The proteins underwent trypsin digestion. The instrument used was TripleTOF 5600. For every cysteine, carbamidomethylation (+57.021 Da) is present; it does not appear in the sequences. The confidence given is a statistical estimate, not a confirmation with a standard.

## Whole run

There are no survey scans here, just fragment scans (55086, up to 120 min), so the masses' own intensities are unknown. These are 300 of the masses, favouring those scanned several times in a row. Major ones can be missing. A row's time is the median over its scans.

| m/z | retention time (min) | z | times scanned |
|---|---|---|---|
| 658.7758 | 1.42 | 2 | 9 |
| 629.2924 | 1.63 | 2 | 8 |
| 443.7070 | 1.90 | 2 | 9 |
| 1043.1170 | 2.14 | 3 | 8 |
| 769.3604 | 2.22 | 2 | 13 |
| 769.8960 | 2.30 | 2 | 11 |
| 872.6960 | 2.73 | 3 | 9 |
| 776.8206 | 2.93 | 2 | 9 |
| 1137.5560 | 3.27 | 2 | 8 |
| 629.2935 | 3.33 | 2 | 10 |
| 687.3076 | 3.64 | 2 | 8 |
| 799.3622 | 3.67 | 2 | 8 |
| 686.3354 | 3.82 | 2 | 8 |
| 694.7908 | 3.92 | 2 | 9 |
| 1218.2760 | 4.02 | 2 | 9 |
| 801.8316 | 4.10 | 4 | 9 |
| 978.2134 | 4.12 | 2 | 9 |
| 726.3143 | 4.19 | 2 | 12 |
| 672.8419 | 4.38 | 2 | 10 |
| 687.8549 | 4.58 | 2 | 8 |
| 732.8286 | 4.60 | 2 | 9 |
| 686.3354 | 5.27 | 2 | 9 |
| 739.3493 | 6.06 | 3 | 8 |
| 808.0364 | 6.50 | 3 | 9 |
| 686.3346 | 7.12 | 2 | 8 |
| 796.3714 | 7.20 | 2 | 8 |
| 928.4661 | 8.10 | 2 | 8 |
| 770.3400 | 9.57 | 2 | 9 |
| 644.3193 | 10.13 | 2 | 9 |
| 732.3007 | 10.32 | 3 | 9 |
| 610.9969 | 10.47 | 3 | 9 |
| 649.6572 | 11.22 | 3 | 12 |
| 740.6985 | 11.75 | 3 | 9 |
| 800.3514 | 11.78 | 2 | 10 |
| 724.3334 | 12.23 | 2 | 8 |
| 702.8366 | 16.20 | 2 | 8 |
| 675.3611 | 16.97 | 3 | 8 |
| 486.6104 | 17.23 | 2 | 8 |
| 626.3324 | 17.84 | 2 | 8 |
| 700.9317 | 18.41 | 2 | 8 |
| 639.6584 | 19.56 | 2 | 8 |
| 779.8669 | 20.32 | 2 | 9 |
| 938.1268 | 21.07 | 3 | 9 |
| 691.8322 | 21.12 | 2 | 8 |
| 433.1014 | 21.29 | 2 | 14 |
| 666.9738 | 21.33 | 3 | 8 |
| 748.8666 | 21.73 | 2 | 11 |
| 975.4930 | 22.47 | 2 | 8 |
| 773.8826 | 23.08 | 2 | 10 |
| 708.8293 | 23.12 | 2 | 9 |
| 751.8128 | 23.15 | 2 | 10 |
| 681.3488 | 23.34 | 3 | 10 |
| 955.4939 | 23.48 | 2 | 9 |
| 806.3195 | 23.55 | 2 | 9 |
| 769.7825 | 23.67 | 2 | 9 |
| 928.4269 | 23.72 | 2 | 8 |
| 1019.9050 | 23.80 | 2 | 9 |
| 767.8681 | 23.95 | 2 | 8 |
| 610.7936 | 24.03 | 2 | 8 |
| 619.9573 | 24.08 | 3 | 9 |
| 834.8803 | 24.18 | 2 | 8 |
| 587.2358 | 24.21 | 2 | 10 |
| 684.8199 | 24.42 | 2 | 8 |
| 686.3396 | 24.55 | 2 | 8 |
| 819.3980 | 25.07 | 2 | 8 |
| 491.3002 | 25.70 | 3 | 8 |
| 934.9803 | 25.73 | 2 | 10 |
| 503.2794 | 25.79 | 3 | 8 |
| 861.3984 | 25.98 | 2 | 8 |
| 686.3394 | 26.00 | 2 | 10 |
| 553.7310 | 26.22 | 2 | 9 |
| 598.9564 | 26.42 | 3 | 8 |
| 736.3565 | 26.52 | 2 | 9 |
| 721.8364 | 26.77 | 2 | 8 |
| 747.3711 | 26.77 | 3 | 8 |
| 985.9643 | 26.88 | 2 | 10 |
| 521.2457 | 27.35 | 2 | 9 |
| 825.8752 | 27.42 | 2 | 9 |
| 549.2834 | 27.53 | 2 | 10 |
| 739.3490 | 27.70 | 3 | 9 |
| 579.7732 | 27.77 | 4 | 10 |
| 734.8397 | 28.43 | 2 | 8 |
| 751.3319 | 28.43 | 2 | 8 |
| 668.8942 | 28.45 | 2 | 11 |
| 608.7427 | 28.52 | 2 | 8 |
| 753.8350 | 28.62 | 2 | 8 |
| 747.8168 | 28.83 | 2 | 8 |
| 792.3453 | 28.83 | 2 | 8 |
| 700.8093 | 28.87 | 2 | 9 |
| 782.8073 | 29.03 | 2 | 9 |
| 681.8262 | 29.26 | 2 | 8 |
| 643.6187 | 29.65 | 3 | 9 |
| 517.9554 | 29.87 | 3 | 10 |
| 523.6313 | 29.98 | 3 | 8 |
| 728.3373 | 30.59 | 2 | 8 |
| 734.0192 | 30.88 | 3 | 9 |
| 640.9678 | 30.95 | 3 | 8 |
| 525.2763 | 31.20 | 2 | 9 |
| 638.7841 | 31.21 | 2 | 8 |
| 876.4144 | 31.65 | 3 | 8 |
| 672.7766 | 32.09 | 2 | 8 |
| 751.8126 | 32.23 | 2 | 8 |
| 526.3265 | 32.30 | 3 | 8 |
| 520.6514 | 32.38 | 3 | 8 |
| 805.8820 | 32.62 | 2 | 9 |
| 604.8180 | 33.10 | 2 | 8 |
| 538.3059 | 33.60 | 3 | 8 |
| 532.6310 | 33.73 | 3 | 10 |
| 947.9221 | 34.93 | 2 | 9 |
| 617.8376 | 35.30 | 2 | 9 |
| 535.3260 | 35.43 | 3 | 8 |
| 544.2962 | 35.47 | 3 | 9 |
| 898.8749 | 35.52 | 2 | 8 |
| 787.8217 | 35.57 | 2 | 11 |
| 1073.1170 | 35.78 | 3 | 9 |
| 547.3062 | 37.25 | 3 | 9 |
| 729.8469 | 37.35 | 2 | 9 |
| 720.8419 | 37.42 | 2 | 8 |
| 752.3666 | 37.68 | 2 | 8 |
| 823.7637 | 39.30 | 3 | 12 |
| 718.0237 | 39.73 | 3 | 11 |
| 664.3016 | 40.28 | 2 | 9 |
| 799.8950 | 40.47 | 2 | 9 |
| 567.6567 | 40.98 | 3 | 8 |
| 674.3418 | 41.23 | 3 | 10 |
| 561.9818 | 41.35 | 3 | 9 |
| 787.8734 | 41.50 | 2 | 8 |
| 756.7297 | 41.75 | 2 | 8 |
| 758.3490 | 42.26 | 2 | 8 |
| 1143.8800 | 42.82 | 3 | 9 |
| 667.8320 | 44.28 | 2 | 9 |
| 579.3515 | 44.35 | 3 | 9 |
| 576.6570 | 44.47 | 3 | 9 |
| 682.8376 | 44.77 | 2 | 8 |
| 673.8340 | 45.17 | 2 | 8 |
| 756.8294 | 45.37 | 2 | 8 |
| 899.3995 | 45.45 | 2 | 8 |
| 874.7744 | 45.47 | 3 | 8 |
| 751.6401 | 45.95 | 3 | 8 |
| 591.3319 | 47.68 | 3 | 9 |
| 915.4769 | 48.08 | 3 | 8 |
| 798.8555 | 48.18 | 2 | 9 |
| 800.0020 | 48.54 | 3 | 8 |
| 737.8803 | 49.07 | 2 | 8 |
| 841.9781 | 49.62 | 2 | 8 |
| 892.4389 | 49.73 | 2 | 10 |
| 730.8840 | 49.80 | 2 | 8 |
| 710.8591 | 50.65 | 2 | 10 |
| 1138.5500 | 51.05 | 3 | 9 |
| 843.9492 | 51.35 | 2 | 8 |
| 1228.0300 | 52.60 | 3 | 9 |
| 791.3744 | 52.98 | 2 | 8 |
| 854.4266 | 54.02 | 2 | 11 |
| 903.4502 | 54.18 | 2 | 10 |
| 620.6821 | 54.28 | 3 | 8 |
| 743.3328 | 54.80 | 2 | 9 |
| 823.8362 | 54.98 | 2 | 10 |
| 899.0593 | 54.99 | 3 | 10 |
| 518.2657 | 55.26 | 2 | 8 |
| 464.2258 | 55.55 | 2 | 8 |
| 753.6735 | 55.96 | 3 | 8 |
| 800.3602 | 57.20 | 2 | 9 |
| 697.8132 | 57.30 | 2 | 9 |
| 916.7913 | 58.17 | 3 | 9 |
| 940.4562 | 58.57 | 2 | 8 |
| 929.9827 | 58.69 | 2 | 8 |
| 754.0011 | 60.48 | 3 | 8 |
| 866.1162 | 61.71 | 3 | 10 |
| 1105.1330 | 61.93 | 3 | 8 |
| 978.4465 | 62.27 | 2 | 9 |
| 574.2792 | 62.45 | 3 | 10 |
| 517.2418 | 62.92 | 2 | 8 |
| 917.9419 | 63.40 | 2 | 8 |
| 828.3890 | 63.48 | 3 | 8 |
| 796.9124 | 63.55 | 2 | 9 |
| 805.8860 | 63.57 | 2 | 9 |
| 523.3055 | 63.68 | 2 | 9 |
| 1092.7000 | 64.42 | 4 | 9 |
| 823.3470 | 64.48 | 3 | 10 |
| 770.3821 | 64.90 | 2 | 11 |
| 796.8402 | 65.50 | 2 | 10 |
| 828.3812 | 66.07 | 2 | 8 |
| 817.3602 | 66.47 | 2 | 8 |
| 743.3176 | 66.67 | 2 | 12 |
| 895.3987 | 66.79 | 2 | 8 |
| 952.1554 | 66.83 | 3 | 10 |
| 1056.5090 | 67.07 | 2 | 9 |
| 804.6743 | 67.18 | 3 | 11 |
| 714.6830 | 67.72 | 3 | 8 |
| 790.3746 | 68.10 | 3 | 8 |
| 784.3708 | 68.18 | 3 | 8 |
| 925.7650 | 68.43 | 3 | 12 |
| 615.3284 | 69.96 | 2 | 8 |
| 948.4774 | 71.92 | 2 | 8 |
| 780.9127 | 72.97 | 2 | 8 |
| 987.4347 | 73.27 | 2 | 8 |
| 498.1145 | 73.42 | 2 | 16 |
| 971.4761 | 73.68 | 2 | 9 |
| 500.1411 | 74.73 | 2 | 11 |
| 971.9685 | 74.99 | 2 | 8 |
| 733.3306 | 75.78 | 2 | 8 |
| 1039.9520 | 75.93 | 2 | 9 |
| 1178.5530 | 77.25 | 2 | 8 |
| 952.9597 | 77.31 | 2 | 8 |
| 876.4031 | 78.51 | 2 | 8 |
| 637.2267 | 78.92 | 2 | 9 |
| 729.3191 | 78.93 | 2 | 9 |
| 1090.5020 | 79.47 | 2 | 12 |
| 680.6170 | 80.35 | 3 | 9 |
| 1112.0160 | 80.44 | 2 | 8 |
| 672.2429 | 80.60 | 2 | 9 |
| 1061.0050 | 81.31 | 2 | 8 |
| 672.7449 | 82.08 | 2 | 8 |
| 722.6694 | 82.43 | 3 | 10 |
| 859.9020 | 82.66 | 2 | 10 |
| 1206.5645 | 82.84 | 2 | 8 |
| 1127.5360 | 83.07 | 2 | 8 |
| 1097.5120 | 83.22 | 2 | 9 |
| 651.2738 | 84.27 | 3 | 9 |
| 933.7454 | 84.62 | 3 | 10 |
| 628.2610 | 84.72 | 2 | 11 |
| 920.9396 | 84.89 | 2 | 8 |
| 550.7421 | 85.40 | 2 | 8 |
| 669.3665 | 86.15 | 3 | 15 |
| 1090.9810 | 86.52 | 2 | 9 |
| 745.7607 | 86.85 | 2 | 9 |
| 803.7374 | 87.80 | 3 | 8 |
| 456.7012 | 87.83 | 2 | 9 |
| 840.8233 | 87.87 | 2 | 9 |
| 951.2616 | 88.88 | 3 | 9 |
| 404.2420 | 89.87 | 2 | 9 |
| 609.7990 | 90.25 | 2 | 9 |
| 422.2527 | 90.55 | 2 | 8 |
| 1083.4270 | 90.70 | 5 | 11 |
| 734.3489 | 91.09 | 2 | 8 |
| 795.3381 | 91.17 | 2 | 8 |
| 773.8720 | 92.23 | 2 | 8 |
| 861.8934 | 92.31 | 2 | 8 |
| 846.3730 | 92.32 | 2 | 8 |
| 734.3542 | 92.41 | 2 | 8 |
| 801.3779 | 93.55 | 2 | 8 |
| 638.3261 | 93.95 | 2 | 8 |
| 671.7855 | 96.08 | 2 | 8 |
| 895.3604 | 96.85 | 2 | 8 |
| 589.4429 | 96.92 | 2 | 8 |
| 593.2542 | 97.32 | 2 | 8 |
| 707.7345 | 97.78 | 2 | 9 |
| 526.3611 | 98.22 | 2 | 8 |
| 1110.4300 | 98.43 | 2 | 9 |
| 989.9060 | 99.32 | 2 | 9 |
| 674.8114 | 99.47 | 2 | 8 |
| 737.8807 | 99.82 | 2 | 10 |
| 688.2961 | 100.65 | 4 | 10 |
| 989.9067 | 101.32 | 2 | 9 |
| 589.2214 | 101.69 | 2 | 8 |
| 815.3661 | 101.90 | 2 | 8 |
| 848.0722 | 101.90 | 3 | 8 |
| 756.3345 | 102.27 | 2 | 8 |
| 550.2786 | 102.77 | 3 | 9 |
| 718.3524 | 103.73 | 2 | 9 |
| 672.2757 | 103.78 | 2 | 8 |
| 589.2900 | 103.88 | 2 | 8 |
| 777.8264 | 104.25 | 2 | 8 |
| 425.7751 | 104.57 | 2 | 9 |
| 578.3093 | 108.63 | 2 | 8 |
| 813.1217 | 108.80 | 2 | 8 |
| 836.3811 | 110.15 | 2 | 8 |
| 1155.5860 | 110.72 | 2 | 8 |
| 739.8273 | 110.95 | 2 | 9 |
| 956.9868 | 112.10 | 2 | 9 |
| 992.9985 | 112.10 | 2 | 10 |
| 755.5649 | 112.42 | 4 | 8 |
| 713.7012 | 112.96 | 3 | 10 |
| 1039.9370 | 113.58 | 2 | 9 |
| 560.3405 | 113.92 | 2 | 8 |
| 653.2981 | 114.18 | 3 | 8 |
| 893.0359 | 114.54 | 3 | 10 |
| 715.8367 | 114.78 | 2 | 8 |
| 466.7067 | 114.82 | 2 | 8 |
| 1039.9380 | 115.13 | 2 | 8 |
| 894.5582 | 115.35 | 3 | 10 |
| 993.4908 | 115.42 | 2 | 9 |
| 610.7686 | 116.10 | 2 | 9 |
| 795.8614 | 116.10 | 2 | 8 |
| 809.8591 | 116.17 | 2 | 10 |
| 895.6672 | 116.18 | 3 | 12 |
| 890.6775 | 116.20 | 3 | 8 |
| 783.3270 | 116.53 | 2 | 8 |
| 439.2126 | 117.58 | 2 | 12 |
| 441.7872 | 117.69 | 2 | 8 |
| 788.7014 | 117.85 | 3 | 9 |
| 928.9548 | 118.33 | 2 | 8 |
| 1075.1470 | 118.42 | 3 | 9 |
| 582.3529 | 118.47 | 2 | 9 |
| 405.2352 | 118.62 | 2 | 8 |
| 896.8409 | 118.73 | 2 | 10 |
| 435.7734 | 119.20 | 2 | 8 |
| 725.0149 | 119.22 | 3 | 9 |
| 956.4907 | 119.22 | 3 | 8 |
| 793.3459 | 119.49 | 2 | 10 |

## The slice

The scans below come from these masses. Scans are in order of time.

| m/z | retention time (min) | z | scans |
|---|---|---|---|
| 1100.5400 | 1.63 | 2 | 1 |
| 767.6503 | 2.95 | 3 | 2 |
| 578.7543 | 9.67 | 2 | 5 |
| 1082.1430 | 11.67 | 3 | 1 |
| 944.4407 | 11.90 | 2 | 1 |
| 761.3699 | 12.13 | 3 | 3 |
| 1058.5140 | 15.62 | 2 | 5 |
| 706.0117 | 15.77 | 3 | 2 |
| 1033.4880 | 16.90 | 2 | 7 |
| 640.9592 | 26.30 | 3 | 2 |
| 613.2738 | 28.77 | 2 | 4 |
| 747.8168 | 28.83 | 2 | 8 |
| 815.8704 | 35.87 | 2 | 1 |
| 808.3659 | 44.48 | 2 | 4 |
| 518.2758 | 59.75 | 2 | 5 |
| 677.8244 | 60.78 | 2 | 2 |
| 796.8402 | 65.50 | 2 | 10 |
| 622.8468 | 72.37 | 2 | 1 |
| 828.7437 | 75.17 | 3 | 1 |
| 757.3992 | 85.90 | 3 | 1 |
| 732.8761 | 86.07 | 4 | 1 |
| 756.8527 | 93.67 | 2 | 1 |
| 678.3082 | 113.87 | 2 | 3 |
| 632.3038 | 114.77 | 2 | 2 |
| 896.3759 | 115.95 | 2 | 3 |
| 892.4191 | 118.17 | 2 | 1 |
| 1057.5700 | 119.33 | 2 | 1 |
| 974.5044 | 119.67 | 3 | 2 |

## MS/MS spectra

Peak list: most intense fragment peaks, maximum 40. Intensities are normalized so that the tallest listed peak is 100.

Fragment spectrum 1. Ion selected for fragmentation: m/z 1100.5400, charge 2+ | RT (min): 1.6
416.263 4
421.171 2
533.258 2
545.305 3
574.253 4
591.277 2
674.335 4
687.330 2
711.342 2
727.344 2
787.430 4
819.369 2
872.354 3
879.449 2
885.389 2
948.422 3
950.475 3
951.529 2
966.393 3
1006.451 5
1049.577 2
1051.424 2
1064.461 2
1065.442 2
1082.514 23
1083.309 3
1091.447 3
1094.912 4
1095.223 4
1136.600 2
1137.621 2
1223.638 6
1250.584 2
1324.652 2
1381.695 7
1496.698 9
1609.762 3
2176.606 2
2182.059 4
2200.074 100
Peak annotations: 416.263 (y3 +LQR); 545.305 (y4 +E); 674.335 (y5 +E); 787.430 (y6 +L); 1049.577 (y8 +VY); 1136.600 (y9 +S); 1223.638 (y10 +S); 1324.652 (y11 +T); 1381.695 (y12 +G); 1496.698 (y13 +D); 591.277 (b5); 1250.584 (b12); 574.253 (b5-NH3); 687.330 (b6-NH3); 2200.074 (precursor)
Candidate: LTDNFLDGTSSVYLEELQR
Reliability: 0.99
Could also be: none close

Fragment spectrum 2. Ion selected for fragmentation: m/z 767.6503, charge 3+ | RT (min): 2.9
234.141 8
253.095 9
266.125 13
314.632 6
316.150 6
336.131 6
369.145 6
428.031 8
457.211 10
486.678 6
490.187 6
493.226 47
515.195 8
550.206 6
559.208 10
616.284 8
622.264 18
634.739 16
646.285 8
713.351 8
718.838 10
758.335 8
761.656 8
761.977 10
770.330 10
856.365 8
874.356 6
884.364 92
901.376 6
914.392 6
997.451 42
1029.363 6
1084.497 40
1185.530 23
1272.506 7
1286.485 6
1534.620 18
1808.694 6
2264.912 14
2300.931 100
Peak annotations: 234.141 (y2 +SK); 493.226 (y5 +GSD); 622.264 (y6 +E); 884.364 (y8 +DF); 997.451 (y9 +L); 1084.497 (y10 +S); 1185.530 (y11 +T); 266.125 (b2 +HQ); 486.678 (b8^2); 1029.363 (b9 +G); 515.195 (b9^2); 1808.694 (b16); 770.330 (y15-H2O^2); 550.206 (b10-NH3^2); 1286.485 (b12-H2O); 761.656 (precursor-H2O^3); 761.977 (precursor-NH3^3); 2300.931 (precursor); 316.150 (internal SLD)
Candidate: HQHSSS(ph)LDGSTSLDFEGSDSK
Reliability: 0.35
Could also be: HQHSS(ph)SLDGSTSLDFEGSDSK (prob. 0.30); HQHS(ph)SSLDGSTSLDFEGSDSK (prob. 0.30)

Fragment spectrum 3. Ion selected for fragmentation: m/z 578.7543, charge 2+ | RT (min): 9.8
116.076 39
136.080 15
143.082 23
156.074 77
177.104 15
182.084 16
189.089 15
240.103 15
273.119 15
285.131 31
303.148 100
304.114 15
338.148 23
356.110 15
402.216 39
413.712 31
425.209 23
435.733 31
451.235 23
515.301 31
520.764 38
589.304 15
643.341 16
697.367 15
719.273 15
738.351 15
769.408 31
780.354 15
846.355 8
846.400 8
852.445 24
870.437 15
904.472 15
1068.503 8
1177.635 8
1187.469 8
Peak annotations: 156.074 (y1 +H); 303.148 (y2 +F); 402.216 (y3 +V); 515.301 (y4 +L); 189.089 (b2 +ST); 769.408 (y7-H3PO4); 435.733 (y8-H3PO4^2)
Candidate: STTS(ph)GQLVFH
Reliability: 0.90
Could also be: STT(ph)SGQLVFH (prob. 0.05)

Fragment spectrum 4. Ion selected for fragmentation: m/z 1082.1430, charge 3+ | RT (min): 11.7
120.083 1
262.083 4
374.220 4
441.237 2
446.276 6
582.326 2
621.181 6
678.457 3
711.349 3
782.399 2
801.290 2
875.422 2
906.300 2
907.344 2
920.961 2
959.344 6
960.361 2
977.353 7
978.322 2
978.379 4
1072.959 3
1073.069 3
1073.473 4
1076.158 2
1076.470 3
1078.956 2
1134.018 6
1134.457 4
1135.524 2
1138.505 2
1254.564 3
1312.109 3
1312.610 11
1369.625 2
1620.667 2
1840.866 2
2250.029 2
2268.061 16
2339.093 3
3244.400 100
Peak annotations: 711.349 (y6); 782.399 (y7 +A); 1134.018 (y20^2); 1312.109 (y24^2); 1369.625 (y25^2 +D); 262.083 (b2 +TC); 621.181 (b5 +EDD); 906.300 (b8 +PTS); 977.353 (b9 +A); 2250.029 (y20-NH3); 1254.564 (y23-H2O^2); 959.344 (b9-H2O); 1312.610 (y24^2 13C)
Candidate: TCEDDPTSAPCAVAWDNVEELTAEAAHQR with an M+1 precursor
Reliability: 0.90
Could also be: none close

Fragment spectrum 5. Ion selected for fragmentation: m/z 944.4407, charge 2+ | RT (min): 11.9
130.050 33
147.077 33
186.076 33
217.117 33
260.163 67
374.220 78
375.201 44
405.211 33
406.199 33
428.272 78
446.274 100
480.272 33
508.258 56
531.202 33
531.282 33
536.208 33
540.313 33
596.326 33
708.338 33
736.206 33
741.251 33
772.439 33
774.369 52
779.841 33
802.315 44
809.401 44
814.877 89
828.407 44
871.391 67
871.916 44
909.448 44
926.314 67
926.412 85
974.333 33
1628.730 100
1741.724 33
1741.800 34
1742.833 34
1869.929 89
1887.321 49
Peak annotations: 147.077 (y1 +Q); 260.163 (y2 +L); 531.282 (y5 +EAA); 508.258 (b5); 1628.730 (b16); 1741.800 (b17 +L); 130.050 (y1-NH3); 809.401 (b8-H2O)
Candidate: GFGFVTFATDQDAEAALQ
Reliability: 0.60
Could also be: none close

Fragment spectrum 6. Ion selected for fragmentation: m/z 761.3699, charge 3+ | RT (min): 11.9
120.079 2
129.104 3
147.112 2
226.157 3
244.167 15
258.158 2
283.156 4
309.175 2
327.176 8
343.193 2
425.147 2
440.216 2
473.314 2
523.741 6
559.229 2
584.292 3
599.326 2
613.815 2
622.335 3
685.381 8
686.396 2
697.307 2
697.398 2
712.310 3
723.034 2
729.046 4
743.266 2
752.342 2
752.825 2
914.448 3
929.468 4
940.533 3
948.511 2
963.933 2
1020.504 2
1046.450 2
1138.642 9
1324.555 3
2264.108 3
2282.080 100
Peak annotations: 147.112 (y1 +K); 244.167 (y2 +P); 940.533 (y10); 1138.642 (y12 +PT); 929.468 (y18^2); 258.158 (b2 +RT); 425.147 (b3 +S(ph)); 327.176 (b3-H3PO4); 523.741 (b9-H3PO4^2); 1324.555 (b11-H2O); 914.448 (b18-H3PO4^2); 2282.080 (precursor)
Candidate: RTS(ph)PPRSTT(ph)PTPTGSGLAIPK
Reliability: 0.55
Could also be: RTS(ph)PPRS(ph)TTPTPTGSGLAIPK (prob. 0.25); RTS(ph)PPRST(ph)TPTPTGSGLAIPK (prob. 0.10)

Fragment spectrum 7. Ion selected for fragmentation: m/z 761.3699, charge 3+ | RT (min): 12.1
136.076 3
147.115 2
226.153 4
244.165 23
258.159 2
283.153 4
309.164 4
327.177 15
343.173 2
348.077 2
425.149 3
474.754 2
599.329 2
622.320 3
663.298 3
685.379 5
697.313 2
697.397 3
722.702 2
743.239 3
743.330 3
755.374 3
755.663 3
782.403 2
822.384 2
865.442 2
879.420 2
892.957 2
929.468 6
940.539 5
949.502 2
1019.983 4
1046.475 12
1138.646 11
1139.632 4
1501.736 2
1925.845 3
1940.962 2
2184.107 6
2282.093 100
Peak annotations: 147.115 (y1 +K); 244.165 (y2 +P); 940.539 (y10); 1138.646 (y12 +PT); 929.468 (y18^2); 258.159 (b2 +RT); 425.149 (b3 +S(ph)); 1925.845 (b18); 1019.983 (b19^2 +I); 226.153 (y2-H2O); 327.177 (b3-H3PO4); 1046.475 (b9-H3PO4); 822.384 (b16-H3PO4^2); 1940.962 (b19-H3PO4); 755.374 (precursor-H2O^3); 2282.093 (precursor)
Candidate: RTS(ph)PPRSTT(ph)PTPTGSGLAIPK
Reliability: 0.55
Could also be: RTS(ph)PPRS(ph)TTPTPTGSGLAIPK (prob. 0.20); RTS(ph)PPRST(ph)TPTPTGSGLAIPK (prob. 0.10)

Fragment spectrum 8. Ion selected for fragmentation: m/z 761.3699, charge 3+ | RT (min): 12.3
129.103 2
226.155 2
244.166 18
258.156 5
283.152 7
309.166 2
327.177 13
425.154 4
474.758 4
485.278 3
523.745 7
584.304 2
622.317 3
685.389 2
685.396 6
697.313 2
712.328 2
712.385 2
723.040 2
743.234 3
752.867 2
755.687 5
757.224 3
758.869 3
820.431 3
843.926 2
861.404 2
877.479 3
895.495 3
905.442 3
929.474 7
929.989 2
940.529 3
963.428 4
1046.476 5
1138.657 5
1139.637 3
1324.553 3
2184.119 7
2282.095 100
Peak annotations: 244.166 (y2 +PK); 1138.657 (y12); 929.474 (y18^2); 258.156 (b2 +RT); 425.154 (b3 +S(ph)); 963.428 (b18^2); 129.103 (y1-H2O); 226.155 (y2-H2O); 327.177 (b3-H3PO4); 1046.476 (b9-H3PO4); 523.745 (b9-H3PO4^2); 1324.553 (b11-H2O); 755.687 (precursor-NH3^3); 2282.095 (precursor)
Candidate: RTS(ph)PPRS(ph)TTPTPTGSGLAIPK
Reliability: 0.45
Could also be: RTS(ph)PPRSTT(ph)PTPTGSGLAIPK (prob. 0.25); RTS(ph)PPRST(ph)TPTPTGSGLAIPK (prob. 0.20)

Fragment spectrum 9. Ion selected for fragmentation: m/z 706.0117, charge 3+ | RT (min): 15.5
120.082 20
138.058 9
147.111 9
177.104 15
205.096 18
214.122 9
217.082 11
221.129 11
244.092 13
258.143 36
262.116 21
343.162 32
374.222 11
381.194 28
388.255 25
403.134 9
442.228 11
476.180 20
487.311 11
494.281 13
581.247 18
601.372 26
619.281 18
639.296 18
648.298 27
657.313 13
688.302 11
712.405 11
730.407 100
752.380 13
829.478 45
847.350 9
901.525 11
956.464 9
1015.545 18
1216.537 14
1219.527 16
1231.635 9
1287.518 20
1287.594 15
Peak annotations: 147.111 (y1 +K); 388.255 (y3 +IQ); 601.372 (y5 +NV); 730.407 (y6 +E); 829.478 (y7 +V); 1015.545 (y9 +DA); 1231.635 (y11 +SE); 956.464 (y17^2); 205.096 (b2 +GF); 262.116 (b3 +G); 1216.537 (b11); 258.143 (y2-NH3); 712.405 (y6-H2O); 752.380 (b7-H2O); 177.104 (a2); 217.082 (internal SE); 244.092 (internal EN); 343.162 (internal VEN); 442.228 (internal VENV); 120.082 (imm. F)
Candidate: GFGFITFDSEDAVENVIQK
Reliability: 0.99
Could also be: none close

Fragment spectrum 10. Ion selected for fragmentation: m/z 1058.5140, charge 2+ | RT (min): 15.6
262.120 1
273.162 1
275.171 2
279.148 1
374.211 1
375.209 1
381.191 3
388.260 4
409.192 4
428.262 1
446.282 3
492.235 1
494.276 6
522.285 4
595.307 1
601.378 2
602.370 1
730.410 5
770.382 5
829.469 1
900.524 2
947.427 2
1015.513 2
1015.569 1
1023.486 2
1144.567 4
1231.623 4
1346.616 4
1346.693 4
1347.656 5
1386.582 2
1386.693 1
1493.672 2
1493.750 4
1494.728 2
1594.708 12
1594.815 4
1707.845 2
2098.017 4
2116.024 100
Same neutral mass as scan 9, at another charge and at about the same time. Recurring here: that scan's b3, y3, y5, y6, y7 and y11.
Peak annotations: 275.171 (y2 +QK); 388.260 (y3 +I); 601.378 (y5 +NV); 730.410 (y6 +E); 829.469 (y7 +V); 900.524 (y8 +A); 1144.567 (y10 +ED); 1231.623 (y11 +S); 1707.845 (y15); 262.120 (b3 +GFG); 409.192 (b4 +F); 770.382 (b7 +ITF); 381.191 (a4); 2116.024 (precursor)
Candidate: GFGFITFDSEDAVENVIQK
Reliability: 0.99
Could also be: none close

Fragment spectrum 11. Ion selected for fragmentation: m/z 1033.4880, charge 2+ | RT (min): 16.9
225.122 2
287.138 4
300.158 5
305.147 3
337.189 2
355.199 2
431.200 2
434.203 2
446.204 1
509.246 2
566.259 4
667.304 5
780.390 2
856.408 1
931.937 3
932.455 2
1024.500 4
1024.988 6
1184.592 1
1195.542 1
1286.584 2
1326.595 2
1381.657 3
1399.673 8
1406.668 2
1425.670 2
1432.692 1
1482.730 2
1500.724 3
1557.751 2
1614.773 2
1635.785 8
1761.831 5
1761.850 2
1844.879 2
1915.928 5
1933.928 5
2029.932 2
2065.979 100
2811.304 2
Peak annotations: 305.147 (y3 +TAN); 509.246 (y5 +GF); 566.259 (y6 +G); 667.304 (y7 +T); 780.390 (y8 +L); 1195.542 (y11 +HDY); 1326.595 (y12 +M); 1425.670 (y13 +V); 1635.785 (y15 +PI); 300.158 (b3 +ELG); 431.200 (b4 +M); 1286.584 (b11); 1399.673 (b12 +L); 1500.724 (b13 +T); 1557.751 (b14 +G); 1614.773 (b15 +G); 1761.831 (b16 +F); 931.937 (b17^2 +T); 1933.928 (b18 +A); 287.138 (y3-H2O); 434.203 (y4-H2O); 225.122 (b2-H2O); 1381.657 (b12-H2O); 1482.730 (b13-H2O); 1844.879 (b17-H2O); 1915.928 (b18-H2O); 1024.500 (precursor-H2O^2); 1024.988 (precursor-NH3^2); 2065.979 (precursor)
Candidate: ELGMPIVMHDYLTGGFTAN
Reliability: 0.99
Could also be: none close

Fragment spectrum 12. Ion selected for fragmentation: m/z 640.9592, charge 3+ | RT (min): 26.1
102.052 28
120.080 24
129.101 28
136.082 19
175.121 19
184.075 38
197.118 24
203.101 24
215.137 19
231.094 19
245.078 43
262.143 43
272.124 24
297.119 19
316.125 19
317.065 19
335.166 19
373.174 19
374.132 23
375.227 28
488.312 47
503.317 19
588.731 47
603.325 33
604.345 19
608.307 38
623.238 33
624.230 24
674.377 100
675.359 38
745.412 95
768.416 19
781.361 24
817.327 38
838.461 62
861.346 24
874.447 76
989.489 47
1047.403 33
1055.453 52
Peak annotations: 262.143 (y2 +DK); 375.227 (y3 +L); 488.312 (y4 +L); 603.325 (y5 +D); 674.377 (y6 +A); 745.412 (y7 +A); 874.447 (y8 +E); 989.489 (y9 +D); 781.361 (y14^2); 231.094 (b2 +TE); 861.346 (b7); 1047.403 (b9 +AD); 588.731 (b10^2 +E); 203.101 (a2); 245.078 (internal DE); 272.124 (internal EAA); 373.174 (internal EKD)
Candidate: TEEKDEEADEAADLLDK
Reliability: 0.99
Could also be: none close

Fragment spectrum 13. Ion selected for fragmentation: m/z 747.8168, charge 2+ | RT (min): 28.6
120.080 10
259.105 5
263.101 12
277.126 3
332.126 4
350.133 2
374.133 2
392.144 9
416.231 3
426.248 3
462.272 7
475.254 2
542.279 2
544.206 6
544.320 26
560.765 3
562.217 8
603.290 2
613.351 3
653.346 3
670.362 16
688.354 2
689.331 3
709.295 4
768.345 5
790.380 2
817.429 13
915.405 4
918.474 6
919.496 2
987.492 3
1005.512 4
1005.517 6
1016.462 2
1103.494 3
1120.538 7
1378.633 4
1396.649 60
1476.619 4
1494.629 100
Peak annotations: 544.320 (y5); 768.345 (y7 +GS(ph)); 915.405 (y8 +F); 1016.462 (y9 +T); 1103.494 (y10 +S); 392.144 (b3 +(ac)-SFD); 613.351 (y6-H3PO4); 670.362 (y7-H3PO4); 817.429 (y8-H3PO4); 918.474 (y9-H3PO4); 1005.512 (y10-H3PO4); 1120.538 (y11-H3PO4); 560.765 (y11-H3PO4^2); 259.105 (b2-H2O); 374.133 (b3-H2O); 562.217 (b5-H2O); 709.295 (b6-H2O); 1494.629 (precursor); 332.126 (internal FDS-H2O); 350.133 (internal FDS); 120.080 (imm. F)
Candidate: (ac)-SFDSTFGS(ph)PGSRK
Reliability: 0.99
Could also be: none close

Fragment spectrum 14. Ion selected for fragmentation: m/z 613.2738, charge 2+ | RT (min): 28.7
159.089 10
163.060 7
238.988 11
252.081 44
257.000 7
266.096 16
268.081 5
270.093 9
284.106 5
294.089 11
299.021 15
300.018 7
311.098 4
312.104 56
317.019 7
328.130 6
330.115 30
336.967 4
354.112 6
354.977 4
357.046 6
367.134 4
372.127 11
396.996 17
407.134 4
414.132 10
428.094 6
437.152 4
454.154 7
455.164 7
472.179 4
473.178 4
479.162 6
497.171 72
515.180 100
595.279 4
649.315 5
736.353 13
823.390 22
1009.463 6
Peak annotations: 649.315 (y5); 736.353 (y6 +S); 823.390 (y7 +S); 1009.463 (y8 +W); 472.179 (b4-H2O); 159.089 (imm. W)
Candidate: ESWSSMEEIK
Reliability: 0.90
Could also be: none close

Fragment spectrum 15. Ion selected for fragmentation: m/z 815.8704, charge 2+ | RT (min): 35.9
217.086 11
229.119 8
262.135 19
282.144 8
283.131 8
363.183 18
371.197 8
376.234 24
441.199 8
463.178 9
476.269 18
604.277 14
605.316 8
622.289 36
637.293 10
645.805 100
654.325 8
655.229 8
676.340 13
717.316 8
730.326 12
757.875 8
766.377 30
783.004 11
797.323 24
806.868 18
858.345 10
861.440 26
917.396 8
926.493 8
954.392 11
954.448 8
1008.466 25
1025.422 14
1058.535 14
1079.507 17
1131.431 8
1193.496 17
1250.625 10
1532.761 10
Peak annotations: 262.135 (y2 +DK); 363.183 (y3 +T); 476.269 (y4 +I); 605.316 (y5 +E); 676.340 (y6 +A); 861.440 (y8 +NA); 1008.466 (y9 +M(ox)); 1079.507 (y10 +A); 637.293 (y12-H2O^2); 806.868 (precursor-H2O^2); 441.199 (internal DLPD)
Candidate: (pyro)-QDLPDAM(ox)NAAEITDK
Reliability: 0.99
Could also be: none close

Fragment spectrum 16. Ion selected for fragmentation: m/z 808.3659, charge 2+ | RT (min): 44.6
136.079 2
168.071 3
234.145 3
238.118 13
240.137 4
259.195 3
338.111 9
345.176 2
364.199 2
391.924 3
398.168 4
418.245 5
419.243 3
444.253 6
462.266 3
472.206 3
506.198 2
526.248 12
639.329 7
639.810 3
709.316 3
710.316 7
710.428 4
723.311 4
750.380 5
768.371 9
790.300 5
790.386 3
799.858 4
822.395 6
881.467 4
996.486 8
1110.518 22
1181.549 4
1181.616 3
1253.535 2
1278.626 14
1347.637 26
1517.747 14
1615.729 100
Peak annotations: 234.145 (y2 +SK); 526.248 (y4 +YE); 639.329 (y5 +I); 768.371 (y6 +E); 881.467 (y7 +I); 996.486 (y8 +D); 1110.518 (y9 +N); 1181.549 (y10 +A); 1278.626 (y11 +P); 639.810 (y11^2); 723.311 (y12^2 +S(ph)); 338.111 (b3 +AVS(ph)); 506.198 (b5 +PA); 1253.535 (b11); 345.176 (y3-H2O); 1347.637 (y12-H3PO4); 240.137 (b3-H3PO4); 750.380 (b8-H3PO4); 799.858 (precursor-NH3^2); 398.168 (internal PAND)
Candidate: AVS(ph)PANDIEIYESK
Reliability: 0.99
Could also be: none close

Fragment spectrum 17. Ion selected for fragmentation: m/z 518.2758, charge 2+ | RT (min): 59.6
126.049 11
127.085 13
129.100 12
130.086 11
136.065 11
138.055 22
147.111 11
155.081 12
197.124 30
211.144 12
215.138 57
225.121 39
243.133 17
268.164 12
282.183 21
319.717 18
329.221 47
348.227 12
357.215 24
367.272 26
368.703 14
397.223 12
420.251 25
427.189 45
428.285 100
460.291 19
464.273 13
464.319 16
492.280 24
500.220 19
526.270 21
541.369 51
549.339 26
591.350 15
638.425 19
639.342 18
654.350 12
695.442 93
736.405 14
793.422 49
Peak annotations: 147.111 (y1 +K); 427.189 (y3 +S(ph)L); 526.270 (y4 +V); 639.342 (y5 +L); 736.405 (y6 +P); 368.703 (y6^2); 793.422 (y7 +G); 243.133 (b2 +EL); 130.086 (y1-NH3); 329.221 (y3-H3PO4); 428.285 (y4-H3PO4); 541.369 (y5-H3PO4); 638.425 (y6-H3PO4); 319.717 (y6-H3PO4^2); 695.442 (y7-H3PO4); 348.227 (y7-H3PO4^2); 225.121 (b2-H2O); 492.280 (b5-H2O); 591.350 (b6-H2O); 215.138 (a2); 127.085 (internal GP-CO); 155.081 (internal GP); 211.144 (internal PL); 268.164 (internal LGP)
Candidate: ELGPLVS(ph)LK
Reliability: 0.90
Could also be: none close

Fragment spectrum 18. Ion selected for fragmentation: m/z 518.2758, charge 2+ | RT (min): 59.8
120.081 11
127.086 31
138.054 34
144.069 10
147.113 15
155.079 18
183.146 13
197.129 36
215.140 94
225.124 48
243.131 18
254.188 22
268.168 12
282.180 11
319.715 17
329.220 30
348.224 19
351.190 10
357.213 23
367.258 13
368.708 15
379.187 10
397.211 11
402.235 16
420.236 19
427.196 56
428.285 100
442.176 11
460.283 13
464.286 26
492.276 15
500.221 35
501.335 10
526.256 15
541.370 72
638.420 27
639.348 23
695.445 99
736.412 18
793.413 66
The same precursor as scan 17 and at about the same time. Shared peaks include scan 17's b2, y1, y3, y5, y6, y6^2 and y7.
Peak annotations: 147.113 (y1 +K); 427.196 (y3 +S(ph)L); 526.256 (y4 +V); 639.348 (y5 +L); 736.412 (y6 +P); 368.708 (y6^2); 793.413 (y7 +G); 243.131 (b2 +EL); 397.211 (b4 +GP); 329.220 (y3-H3PO4); 428.285 (y4-H3PO4); 541.370 (y5-H3PO4); 638.420 (y6-H3PO4); 319.715 (y6-H3PO4^2); 695.445 (y7-H3PO4); 348.224 (y7-H3PO4^2); 225.124 (b2-H2O); 492.276 (b5-H2O); 215.140 (a2); 268.168 (internal LGP)
Candidate: ELGPLVS(ph)LK
Reliability: 0.80
Could also be: none close

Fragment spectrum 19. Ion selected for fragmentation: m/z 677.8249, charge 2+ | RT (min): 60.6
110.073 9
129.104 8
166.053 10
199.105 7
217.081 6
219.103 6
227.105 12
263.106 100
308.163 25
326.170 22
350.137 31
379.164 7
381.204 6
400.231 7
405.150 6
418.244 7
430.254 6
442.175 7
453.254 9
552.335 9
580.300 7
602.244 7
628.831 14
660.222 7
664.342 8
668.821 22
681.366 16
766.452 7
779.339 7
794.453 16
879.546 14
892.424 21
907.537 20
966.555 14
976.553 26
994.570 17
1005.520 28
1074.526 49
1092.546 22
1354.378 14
Peak annotations: 166.053 (y1 +M(ox)); 263.106 (y2 +P); 350.137 (y3 +S); 779.339 (b6); 892.424 (b7 +L); 1005.520 (b8 +L); 1092.546 (b9 +S); 453.254 (b4-H3PO4); 552.335 (b5-H3PO4); 681.366 (b6-H3PO4); 794.453 (b7-H3PO4); 907.537 (b8-H3PO4); 994.570 (b9-H3PO4); 1074.526 (b9-H2O); 628.831 (precursor-H3PO4^2); 668.821 (precursor-H2O^2)
Candidate: RNLS(ph)VELLSPM(ox)
Reliability: 0.99
Could also be: none close

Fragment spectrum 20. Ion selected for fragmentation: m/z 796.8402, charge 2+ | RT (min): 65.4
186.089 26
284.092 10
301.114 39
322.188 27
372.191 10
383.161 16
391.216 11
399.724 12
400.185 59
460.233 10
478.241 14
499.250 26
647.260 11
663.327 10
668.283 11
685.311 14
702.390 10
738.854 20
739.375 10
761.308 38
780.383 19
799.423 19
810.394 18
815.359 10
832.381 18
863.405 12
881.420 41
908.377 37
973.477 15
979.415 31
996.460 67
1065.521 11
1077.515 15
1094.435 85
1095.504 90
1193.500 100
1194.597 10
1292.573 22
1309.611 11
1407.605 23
Peak annotations: 322.188 (y2 +FR); 647.260 (y5 +ASS(ph)); 761.308 (y6 +N); 908.377 (y7 +F); 979.415 (y8 +A); 1094.435 (y9 +D); 1193.500 (y10 +V); 1292.573 (y11 +V); 1407.605 (y12 +D); 186.089 (b2 +NA); 301.114 (b3 +D); 400.185 (b4 +V); 499.250 (b5 +V); 685.311 (b7 +DA); 832.381 (b8 +F); 391.216 (y3-H3PO4); 478.241 (y4-H3PO4); 663.327 (y6-H3PO4); 810.394 (y7-H3PO4); 881.420 (y8-H3PO4); 996.460 (y9-H3PO4); 1095.504 (y10-H3PO4); 1194.597 (y11-H3PO4); 1309.611 (y12-H3PO4); 284.092 (b3-NH3); 383.161 (b4-NH3); 668.283 (b7-NH3); 815.359 (b8-NH3); 372.191 (a4)
Candidate: NADVVDAFNASS(ph)FR
Reliability: 0.90
Could also be: NADVVDAFNAS(ph)SFR (prob. 0.05)

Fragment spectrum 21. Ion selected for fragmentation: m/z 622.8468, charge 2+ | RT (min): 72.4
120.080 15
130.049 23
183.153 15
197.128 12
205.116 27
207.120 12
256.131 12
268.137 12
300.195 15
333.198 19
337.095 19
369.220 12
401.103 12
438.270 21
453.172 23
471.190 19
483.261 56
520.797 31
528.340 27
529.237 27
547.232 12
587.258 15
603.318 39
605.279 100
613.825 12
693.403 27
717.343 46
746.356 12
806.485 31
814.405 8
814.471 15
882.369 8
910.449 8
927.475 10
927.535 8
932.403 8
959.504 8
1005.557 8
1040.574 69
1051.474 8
Peak annotations: 205.116 (y2 +VS); 528.340 (y5 +PII); 814.471 (y8 +TAN); 603.318 (b6); 717.343 (b7 +N); 814.405 (b8 +P); 927.475 (b9 +I); 1040.574 (b10 +I); 300.195 (y3-H2O); 910.449 (b9-NH3); 438.270 (internal NPII); 120.080 (imm. F)
Candidate: FSPVTANPIIVS
Reliability: 0.99
Could also be: none close

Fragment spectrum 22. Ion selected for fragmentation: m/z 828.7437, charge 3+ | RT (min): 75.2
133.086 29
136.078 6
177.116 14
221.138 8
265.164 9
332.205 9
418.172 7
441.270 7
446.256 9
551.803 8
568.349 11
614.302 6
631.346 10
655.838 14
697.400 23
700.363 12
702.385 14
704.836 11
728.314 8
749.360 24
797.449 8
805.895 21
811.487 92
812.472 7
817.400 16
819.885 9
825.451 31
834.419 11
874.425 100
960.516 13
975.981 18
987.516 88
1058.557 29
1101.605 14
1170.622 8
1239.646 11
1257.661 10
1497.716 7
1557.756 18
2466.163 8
Peak annotations: 446.256 (y4); 631.346 (y6 +NA); 702.385 (y7 +A); 817.400 (y8 +D); 874.425 (y9 +G); 987.516 (y10 +L); 1058.557 (y11 +A); 568.349 (b5); 697.400 (b6 +E); 825.451 (b7 +Q); 1101.605 (b9 +YL); 1497.716 (b13); 749.360 (b13^2); 805.895 (b14^2 +L); 834.419 (b15^2 +G); 1170.622 (b10-H3PO4); 1257.661 (b11-H3PO4); 704.836 (b12-H2O^2); 700.363 (b13-H3PO4^2); 136.078 (imm. Y)
Candidate: RVQLAEQYLS(ph)SAALGDANADAIK
Reliability: 0.60
Could also be: RVQLAEQYLSS(ph)AALGDANADAIK (prob. 0.40)

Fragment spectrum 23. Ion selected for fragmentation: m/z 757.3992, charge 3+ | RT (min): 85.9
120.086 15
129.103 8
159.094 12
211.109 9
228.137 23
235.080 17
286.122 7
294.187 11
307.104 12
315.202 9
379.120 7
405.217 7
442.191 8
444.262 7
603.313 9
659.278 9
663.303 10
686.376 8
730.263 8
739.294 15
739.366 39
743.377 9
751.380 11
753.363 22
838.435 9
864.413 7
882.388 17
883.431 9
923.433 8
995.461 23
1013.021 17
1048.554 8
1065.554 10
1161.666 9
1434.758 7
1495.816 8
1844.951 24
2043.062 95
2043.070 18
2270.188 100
Peak annotations: 753.363 (y6); 882.388 (y7 +E); 603.313 (y10^2 +PLL); 1844.951 (y16); 2043.062 (y18 +PT); 228.137 (b2 +LN); 1065.554 (b10); 129.103 (y1-H2O); 405.217 (y3-H2O); 739.366 (y13-NH3^2); 1013.021 (y18-H2O^2); 211.109 (b2-NH3); 1048.554 (b10-NH3); 686.376 (b13-NH3^2); 751.380 (precursor-H2O^3); 2270.188 (precursor); 159.094 (imm. W)
Candidate: LNPTPRPTTSPLLEGSWEFK
Reliability: 0.90
Could also be: none close

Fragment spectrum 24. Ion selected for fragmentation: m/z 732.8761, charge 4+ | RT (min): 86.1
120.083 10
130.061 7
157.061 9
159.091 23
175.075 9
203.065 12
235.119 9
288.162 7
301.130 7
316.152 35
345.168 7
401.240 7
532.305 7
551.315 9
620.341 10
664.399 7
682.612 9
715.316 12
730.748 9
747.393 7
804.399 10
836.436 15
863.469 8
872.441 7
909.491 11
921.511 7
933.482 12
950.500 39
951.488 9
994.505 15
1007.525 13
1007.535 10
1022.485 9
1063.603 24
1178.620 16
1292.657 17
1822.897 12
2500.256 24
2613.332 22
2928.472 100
Peak annotations: 620.341 (y5); 863.469 (y7 +SR); 950.500 (y8 +S); 1063.603 (y9 +I); 532.305 (y9^2); 1178.620 (y10 +D); 1292.657 (y11 +N); 1822.897 (y15); 2500.256 (y21); 2613.332 (y22 +I); 909.491 (y23^3 +L); 203.065 (b2 +SD); 316.152 (b3 +L); 1007.525 (b9); 933.482 (y8-NH3); 2928.472 (precursor); 235.119 (internal PH); 301.130 (internal WN); 120.083 (imm. F); 159.091 (imm. W)
Candidate: SDLITSRPHVSAWWNDISSRPTFQK
Reliability: 0.90
Could also be: none close

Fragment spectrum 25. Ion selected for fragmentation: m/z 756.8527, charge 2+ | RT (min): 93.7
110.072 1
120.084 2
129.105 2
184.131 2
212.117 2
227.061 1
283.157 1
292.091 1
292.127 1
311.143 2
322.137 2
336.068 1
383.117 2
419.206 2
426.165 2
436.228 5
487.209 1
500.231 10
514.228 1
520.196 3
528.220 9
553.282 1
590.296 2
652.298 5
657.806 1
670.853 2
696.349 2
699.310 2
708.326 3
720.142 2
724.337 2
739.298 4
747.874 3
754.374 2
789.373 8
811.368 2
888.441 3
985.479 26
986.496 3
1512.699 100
Peak annotations: 436.228 (y3 +FNR); 652.298 (y5 +TD); 789.373 (y6 +H); 888.441 (y7 +V); 985.479 (y8 +P); 590.296 (y10^2 +GH); 528.220 (b5); 724.337 (b7 +PV); 419.206 (y3-NH3); 1512.699 (precursor); 110.072 (imm. H)
Candidate: FADGHPVHTDFNR
Reliability: 0.99
Could also be: none close

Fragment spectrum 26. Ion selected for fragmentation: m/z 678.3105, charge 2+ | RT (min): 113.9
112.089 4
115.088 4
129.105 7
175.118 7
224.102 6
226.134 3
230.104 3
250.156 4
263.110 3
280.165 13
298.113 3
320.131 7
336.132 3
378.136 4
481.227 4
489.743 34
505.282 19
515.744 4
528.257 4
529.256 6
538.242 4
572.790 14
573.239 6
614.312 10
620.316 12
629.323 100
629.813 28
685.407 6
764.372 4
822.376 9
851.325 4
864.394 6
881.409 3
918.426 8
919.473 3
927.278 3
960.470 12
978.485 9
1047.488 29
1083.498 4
Peak annotations: 175.118 (y1 +R); 505.282 (y4 +SSR); 620.316 (y5 +D); 881.409 (y8 +GGF); 978.485 (y9 +P); 489.743 (y9^2); 573.239 (y10^2 +S(ph)); 378.136 (b3 +IPS(ph)); 851.325 (b8); 864.394 (y8-NH3); 960.470 (y9-H2O); 481.227 (y9-NH3^2); 1047.488 (y10-H3PO4); 572.790 (y11-H3PO4^2); 280.165 (b3-H3PO4); 629.323 (precursor-H3PO4^2)
Candidate: IPS(ph)PGGFDSSRR
Reliability: 0.99
Could also be: none close

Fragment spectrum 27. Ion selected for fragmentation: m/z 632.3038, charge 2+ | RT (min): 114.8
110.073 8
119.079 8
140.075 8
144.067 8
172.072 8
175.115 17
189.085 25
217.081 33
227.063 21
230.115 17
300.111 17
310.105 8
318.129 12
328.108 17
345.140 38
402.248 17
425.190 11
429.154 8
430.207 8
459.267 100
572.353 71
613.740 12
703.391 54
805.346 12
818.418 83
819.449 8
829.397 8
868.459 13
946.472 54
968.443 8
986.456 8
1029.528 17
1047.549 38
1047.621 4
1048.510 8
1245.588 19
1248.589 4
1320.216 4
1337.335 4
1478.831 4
Peak annotations: 402.248 (y3 +QVR); 459.267 (y4 +G); 572.353 (y5 +I); 703.391 (y6 +M); 818.418 (y7 +D); 946.472 (y8 +Q); 217.081 (b2 +SE); 318.129 (b3 +T); 805.346 (b7); 189.085 (a2); 230.115 (internal TQ); 345.140 (internal TQD)
Candidate: SETQDMIGQVR
Reliability: 0.99
Could also be: none close

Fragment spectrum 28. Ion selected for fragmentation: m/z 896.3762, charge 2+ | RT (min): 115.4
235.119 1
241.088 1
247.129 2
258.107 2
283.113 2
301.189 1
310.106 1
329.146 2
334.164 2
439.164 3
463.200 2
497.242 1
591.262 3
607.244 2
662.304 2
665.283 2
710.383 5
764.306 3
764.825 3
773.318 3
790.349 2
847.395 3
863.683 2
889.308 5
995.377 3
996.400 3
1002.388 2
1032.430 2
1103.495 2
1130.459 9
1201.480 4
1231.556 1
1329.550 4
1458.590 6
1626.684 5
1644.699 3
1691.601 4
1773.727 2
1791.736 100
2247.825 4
Peak annotations: 247.129 (y2 +VE); 334.164 (y3 +S); 463.200 (y4 +E); 591.262 (y5 +Q); 662.304 (y6 +A); 790.349 (y7 +Q); 889.308 (b8); 1002.388 (b9 +L); 1130.459 (b10 +Q); 1201.480 (b11 +A); 1329.550 (b12 +Q); 665.283 (b12^2); 1458.590 (b13 +E); 773.318 (b14^2 +S); 1644.699 (b15 +V); 1103.495 (b11-H3PO4); 1231.556 (b12-H3PO4); 764.306 (b14-H2O^2); 1626.684 (b15-H2O); 847.395 (precursor-H3PO4^2); 1791.736 (precursor); 329.146 (internal AQE)
Candidate: S(ph)PHPSTSDLQAQESVE
Reliability: 0.45
Could also be: SPHPS(ph)TSDLQAQESVE (prob. 0.25); SPHPSTS(ph)DLQAQESVE (prob. 0.15); SPHPST(ph)SDLQAQESVE (prob. 0.10)

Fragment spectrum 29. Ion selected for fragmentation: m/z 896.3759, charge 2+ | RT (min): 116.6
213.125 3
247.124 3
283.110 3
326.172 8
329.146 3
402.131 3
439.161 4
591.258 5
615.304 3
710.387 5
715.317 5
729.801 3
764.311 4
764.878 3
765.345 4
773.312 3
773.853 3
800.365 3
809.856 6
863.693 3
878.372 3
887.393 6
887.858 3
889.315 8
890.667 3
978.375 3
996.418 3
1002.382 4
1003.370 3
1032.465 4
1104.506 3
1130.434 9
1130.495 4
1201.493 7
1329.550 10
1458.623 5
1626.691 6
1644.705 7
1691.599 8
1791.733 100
Peak annotations: 247.124 (y2 +VE); 591.258 (y5 +QES); 889.315 (b8); 1002.382 (b9 +L); 1130.434 (b10 +Q); 1201.493 (b11 +A); 1329.550 (b12 +Q); 729.801 (b13^2 +E); 773.312 (b14^2 +S); 1644.705 (b15 +V); 1032.465 (b10-H3PO4); 764.311 (b14-H2O^2); 1626.691 (b15-H2O); 773.853 (b15-H3PO4^2); 887.858 (precursor-NH3^2); 1791.733 (precursor); 329.146 (internal AQE)
Candidate: S(ph)PHPSTSDLQAQESVE
Reliability: 0.45
Could also be: SPHPS(ph)TSDLQAQESVE (prob. 0.25); SPHPSTS(ph)DLQAQESVE (prob. 0.15); SPHPST(ph)SDLQAQESVE (prob. 0.10)

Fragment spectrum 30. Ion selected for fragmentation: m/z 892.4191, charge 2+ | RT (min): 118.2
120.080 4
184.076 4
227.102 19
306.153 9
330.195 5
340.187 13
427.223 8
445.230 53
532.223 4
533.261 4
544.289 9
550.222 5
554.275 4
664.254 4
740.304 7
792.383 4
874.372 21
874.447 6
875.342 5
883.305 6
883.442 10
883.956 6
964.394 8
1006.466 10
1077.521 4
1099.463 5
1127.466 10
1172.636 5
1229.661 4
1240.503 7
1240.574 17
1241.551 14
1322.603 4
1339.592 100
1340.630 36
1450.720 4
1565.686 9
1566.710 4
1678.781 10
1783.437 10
Peak annotations: 445.230 (y4); 544.289 (y5 +V); 550.222 (b4); 664.254 (b5 +N); 964.394 (b7 +YH); 1127.466 (b8 +Y); 1339.592 (b10 +IV); 1565.686 (b12 +PE); 1678.781 (b13 +L); 427.223 (y4-H2O); 532.223 (b4-H2O); 1322.603 (b10-NH3); 306.153 (a2); 227.102 (internal PE); 340.187 (internal PEL); 120.080 (imm. F)
Candidate: WFDTNYHYIVPELS
Reliability: 0.99
Could also be: none close

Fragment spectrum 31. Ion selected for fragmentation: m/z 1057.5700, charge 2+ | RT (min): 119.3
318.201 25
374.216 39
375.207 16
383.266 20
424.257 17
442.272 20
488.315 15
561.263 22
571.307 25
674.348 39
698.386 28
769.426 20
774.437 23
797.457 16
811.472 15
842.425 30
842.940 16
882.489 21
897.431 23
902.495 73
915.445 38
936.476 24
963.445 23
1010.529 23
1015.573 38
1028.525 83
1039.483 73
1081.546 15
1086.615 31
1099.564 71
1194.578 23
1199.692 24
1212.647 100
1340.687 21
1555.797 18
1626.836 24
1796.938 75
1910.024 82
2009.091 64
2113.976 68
Peak annotations: 318.201 (y3 +IVS); 774.437 (y9); 902.495 (y10 +Q); 1015.573 (y11 +I); 1086.615 (y12 +A); 1199.692 (y13 +L); 571.307 (b6); 915.445 (b9 +DTQ); 1028.525 (b10 +L); 1099.564 (b11 +A); 1212.647 (b12 +I); 1555.797 (b16); 1626.836 (b17 +A); 1796.938 (b19 +GI); 1910.024 (b20 +I); 2009.091 (b21 +V); 424.257 (b5-H2O); 897.431 (b9-H2O); 1081.546 (b11-H2O); 383.266 (internal GIIV)
Candidate: GVITAEDTQLAIQSGAAGIIVS
Reliability: 0.99
Could also be: none close

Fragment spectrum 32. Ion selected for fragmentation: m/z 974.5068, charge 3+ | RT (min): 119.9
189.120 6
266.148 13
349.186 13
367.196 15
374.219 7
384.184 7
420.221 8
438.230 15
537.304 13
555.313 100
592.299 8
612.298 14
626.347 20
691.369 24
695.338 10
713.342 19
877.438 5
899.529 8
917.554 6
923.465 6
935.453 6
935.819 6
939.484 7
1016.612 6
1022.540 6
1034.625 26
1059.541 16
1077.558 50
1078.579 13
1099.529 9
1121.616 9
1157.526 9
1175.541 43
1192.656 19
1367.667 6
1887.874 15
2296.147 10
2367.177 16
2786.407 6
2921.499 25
Peak annotations: 189.120 (y2 +AV); 555.313 (y6); 626.347 (y7 +A); 1034.625 (y11); 1175.541 (b12); 1887.874 (b20); 2296.147 (b24); 2367.177 (b25 +A); 537.304 (y6-H2O); 1016.612 (y11-H2O); 691.369 (b8-H3PO4); 877.438 (b10-H3PO4); 1077.558 (b12-H3PO4); 1157.526 (b12-H2O); 2786.407 (b30-H2O); 2921.499 (precursor); 266.148 (internal APP); 367.196 (internal PPAT); 384.184 (internal PSAGA)
Candidate: VAS(ph)PPTGVGETVPSAGAVETPIVVAPPATAV
Reliability: 0.65
Could also be: VASPPT(ph)GVGETVPSAGAVETPIVVAPPATAV (prob. 0.20)

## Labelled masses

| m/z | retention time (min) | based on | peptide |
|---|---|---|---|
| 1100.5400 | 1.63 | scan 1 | LTDNFLDGTSSVYLEELQR |
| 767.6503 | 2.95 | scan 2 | HQHSSS(ph)LDGSTSLDFEGSDSK (site uncertain) |
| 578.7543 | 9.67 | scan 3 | STTS(ph)GQLVFH (site uncertain) |
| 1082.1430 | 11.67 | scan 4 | TCEDDPTSAPCAVAWDNVEELTAEAAHQR with an M+1 precursor |
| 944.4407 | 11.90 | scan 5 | GFGFVTFATDQDAEAALQ (uncertain) |
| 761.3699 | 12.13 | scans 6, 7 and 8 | RTS(ph)PPRSTT(ph)PTPTGSGLAIPK (site uncertain) |
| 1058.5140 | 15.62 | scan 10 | GFGFITFDSEDAVENVIQK |
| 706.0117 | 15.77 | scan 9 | GFGFITFDSEDAVENVIQK |
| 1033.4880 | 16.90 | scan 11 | ELGMPIVMHDYLTGGFTAN |
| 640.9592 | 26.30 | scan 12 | TEEKDEEADEAADLLDK |
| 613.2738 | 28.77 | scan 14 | ESWSSMEEIK |
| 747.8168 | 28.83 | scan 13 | (ac)-SFDSTFGS(ph)PGSRK |
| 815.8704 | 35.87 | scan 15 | (pyro)-QDLPDAM(ox)NAAEITDK |
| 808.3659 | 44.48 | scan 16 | AVS(ph)PANDIEIYESK |
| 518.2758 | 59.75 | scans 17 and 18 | ELGPLVS(ph)LK |
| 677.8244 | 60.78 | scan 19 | RNLS(ph)VELLSPM(ox) |
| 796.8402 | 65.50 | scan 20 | NADVVDAFNASS(ph)FR (site uncertain) |
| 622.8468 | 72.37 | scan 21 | FSPVTANPIIVS |
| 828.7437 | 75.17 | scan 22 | RVQLAEQYLS(ph)SAALGDANADAIK (site uncertain) |
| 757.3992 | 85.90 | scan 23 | LNPTPRPTTSPLLEGSWEFK |
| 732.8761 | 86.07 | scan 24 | SDLITSRPHVSAWWNDISSRPTFQK |
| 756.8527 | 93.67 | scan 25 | FADGHPVHTDFNR |
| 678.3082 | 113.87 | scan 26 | IPS(ph)PGGFDSSRR |
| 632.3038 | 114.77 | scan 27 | SETQDMIGQVR |
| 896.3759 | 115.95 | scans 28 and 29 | S(ph)PHPSTSDLQAQESVE (site uncertain) |
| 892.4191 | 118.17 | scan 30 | WFDTNYHYIVPELS |
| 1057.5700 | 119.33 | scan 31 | GVITAEDTQLAIQSGAAGIIVS |
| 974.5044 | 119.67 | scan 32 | VAS(ph)PPTGVGETVPSAGAVETPIVVAPPATAV (site uncertain) |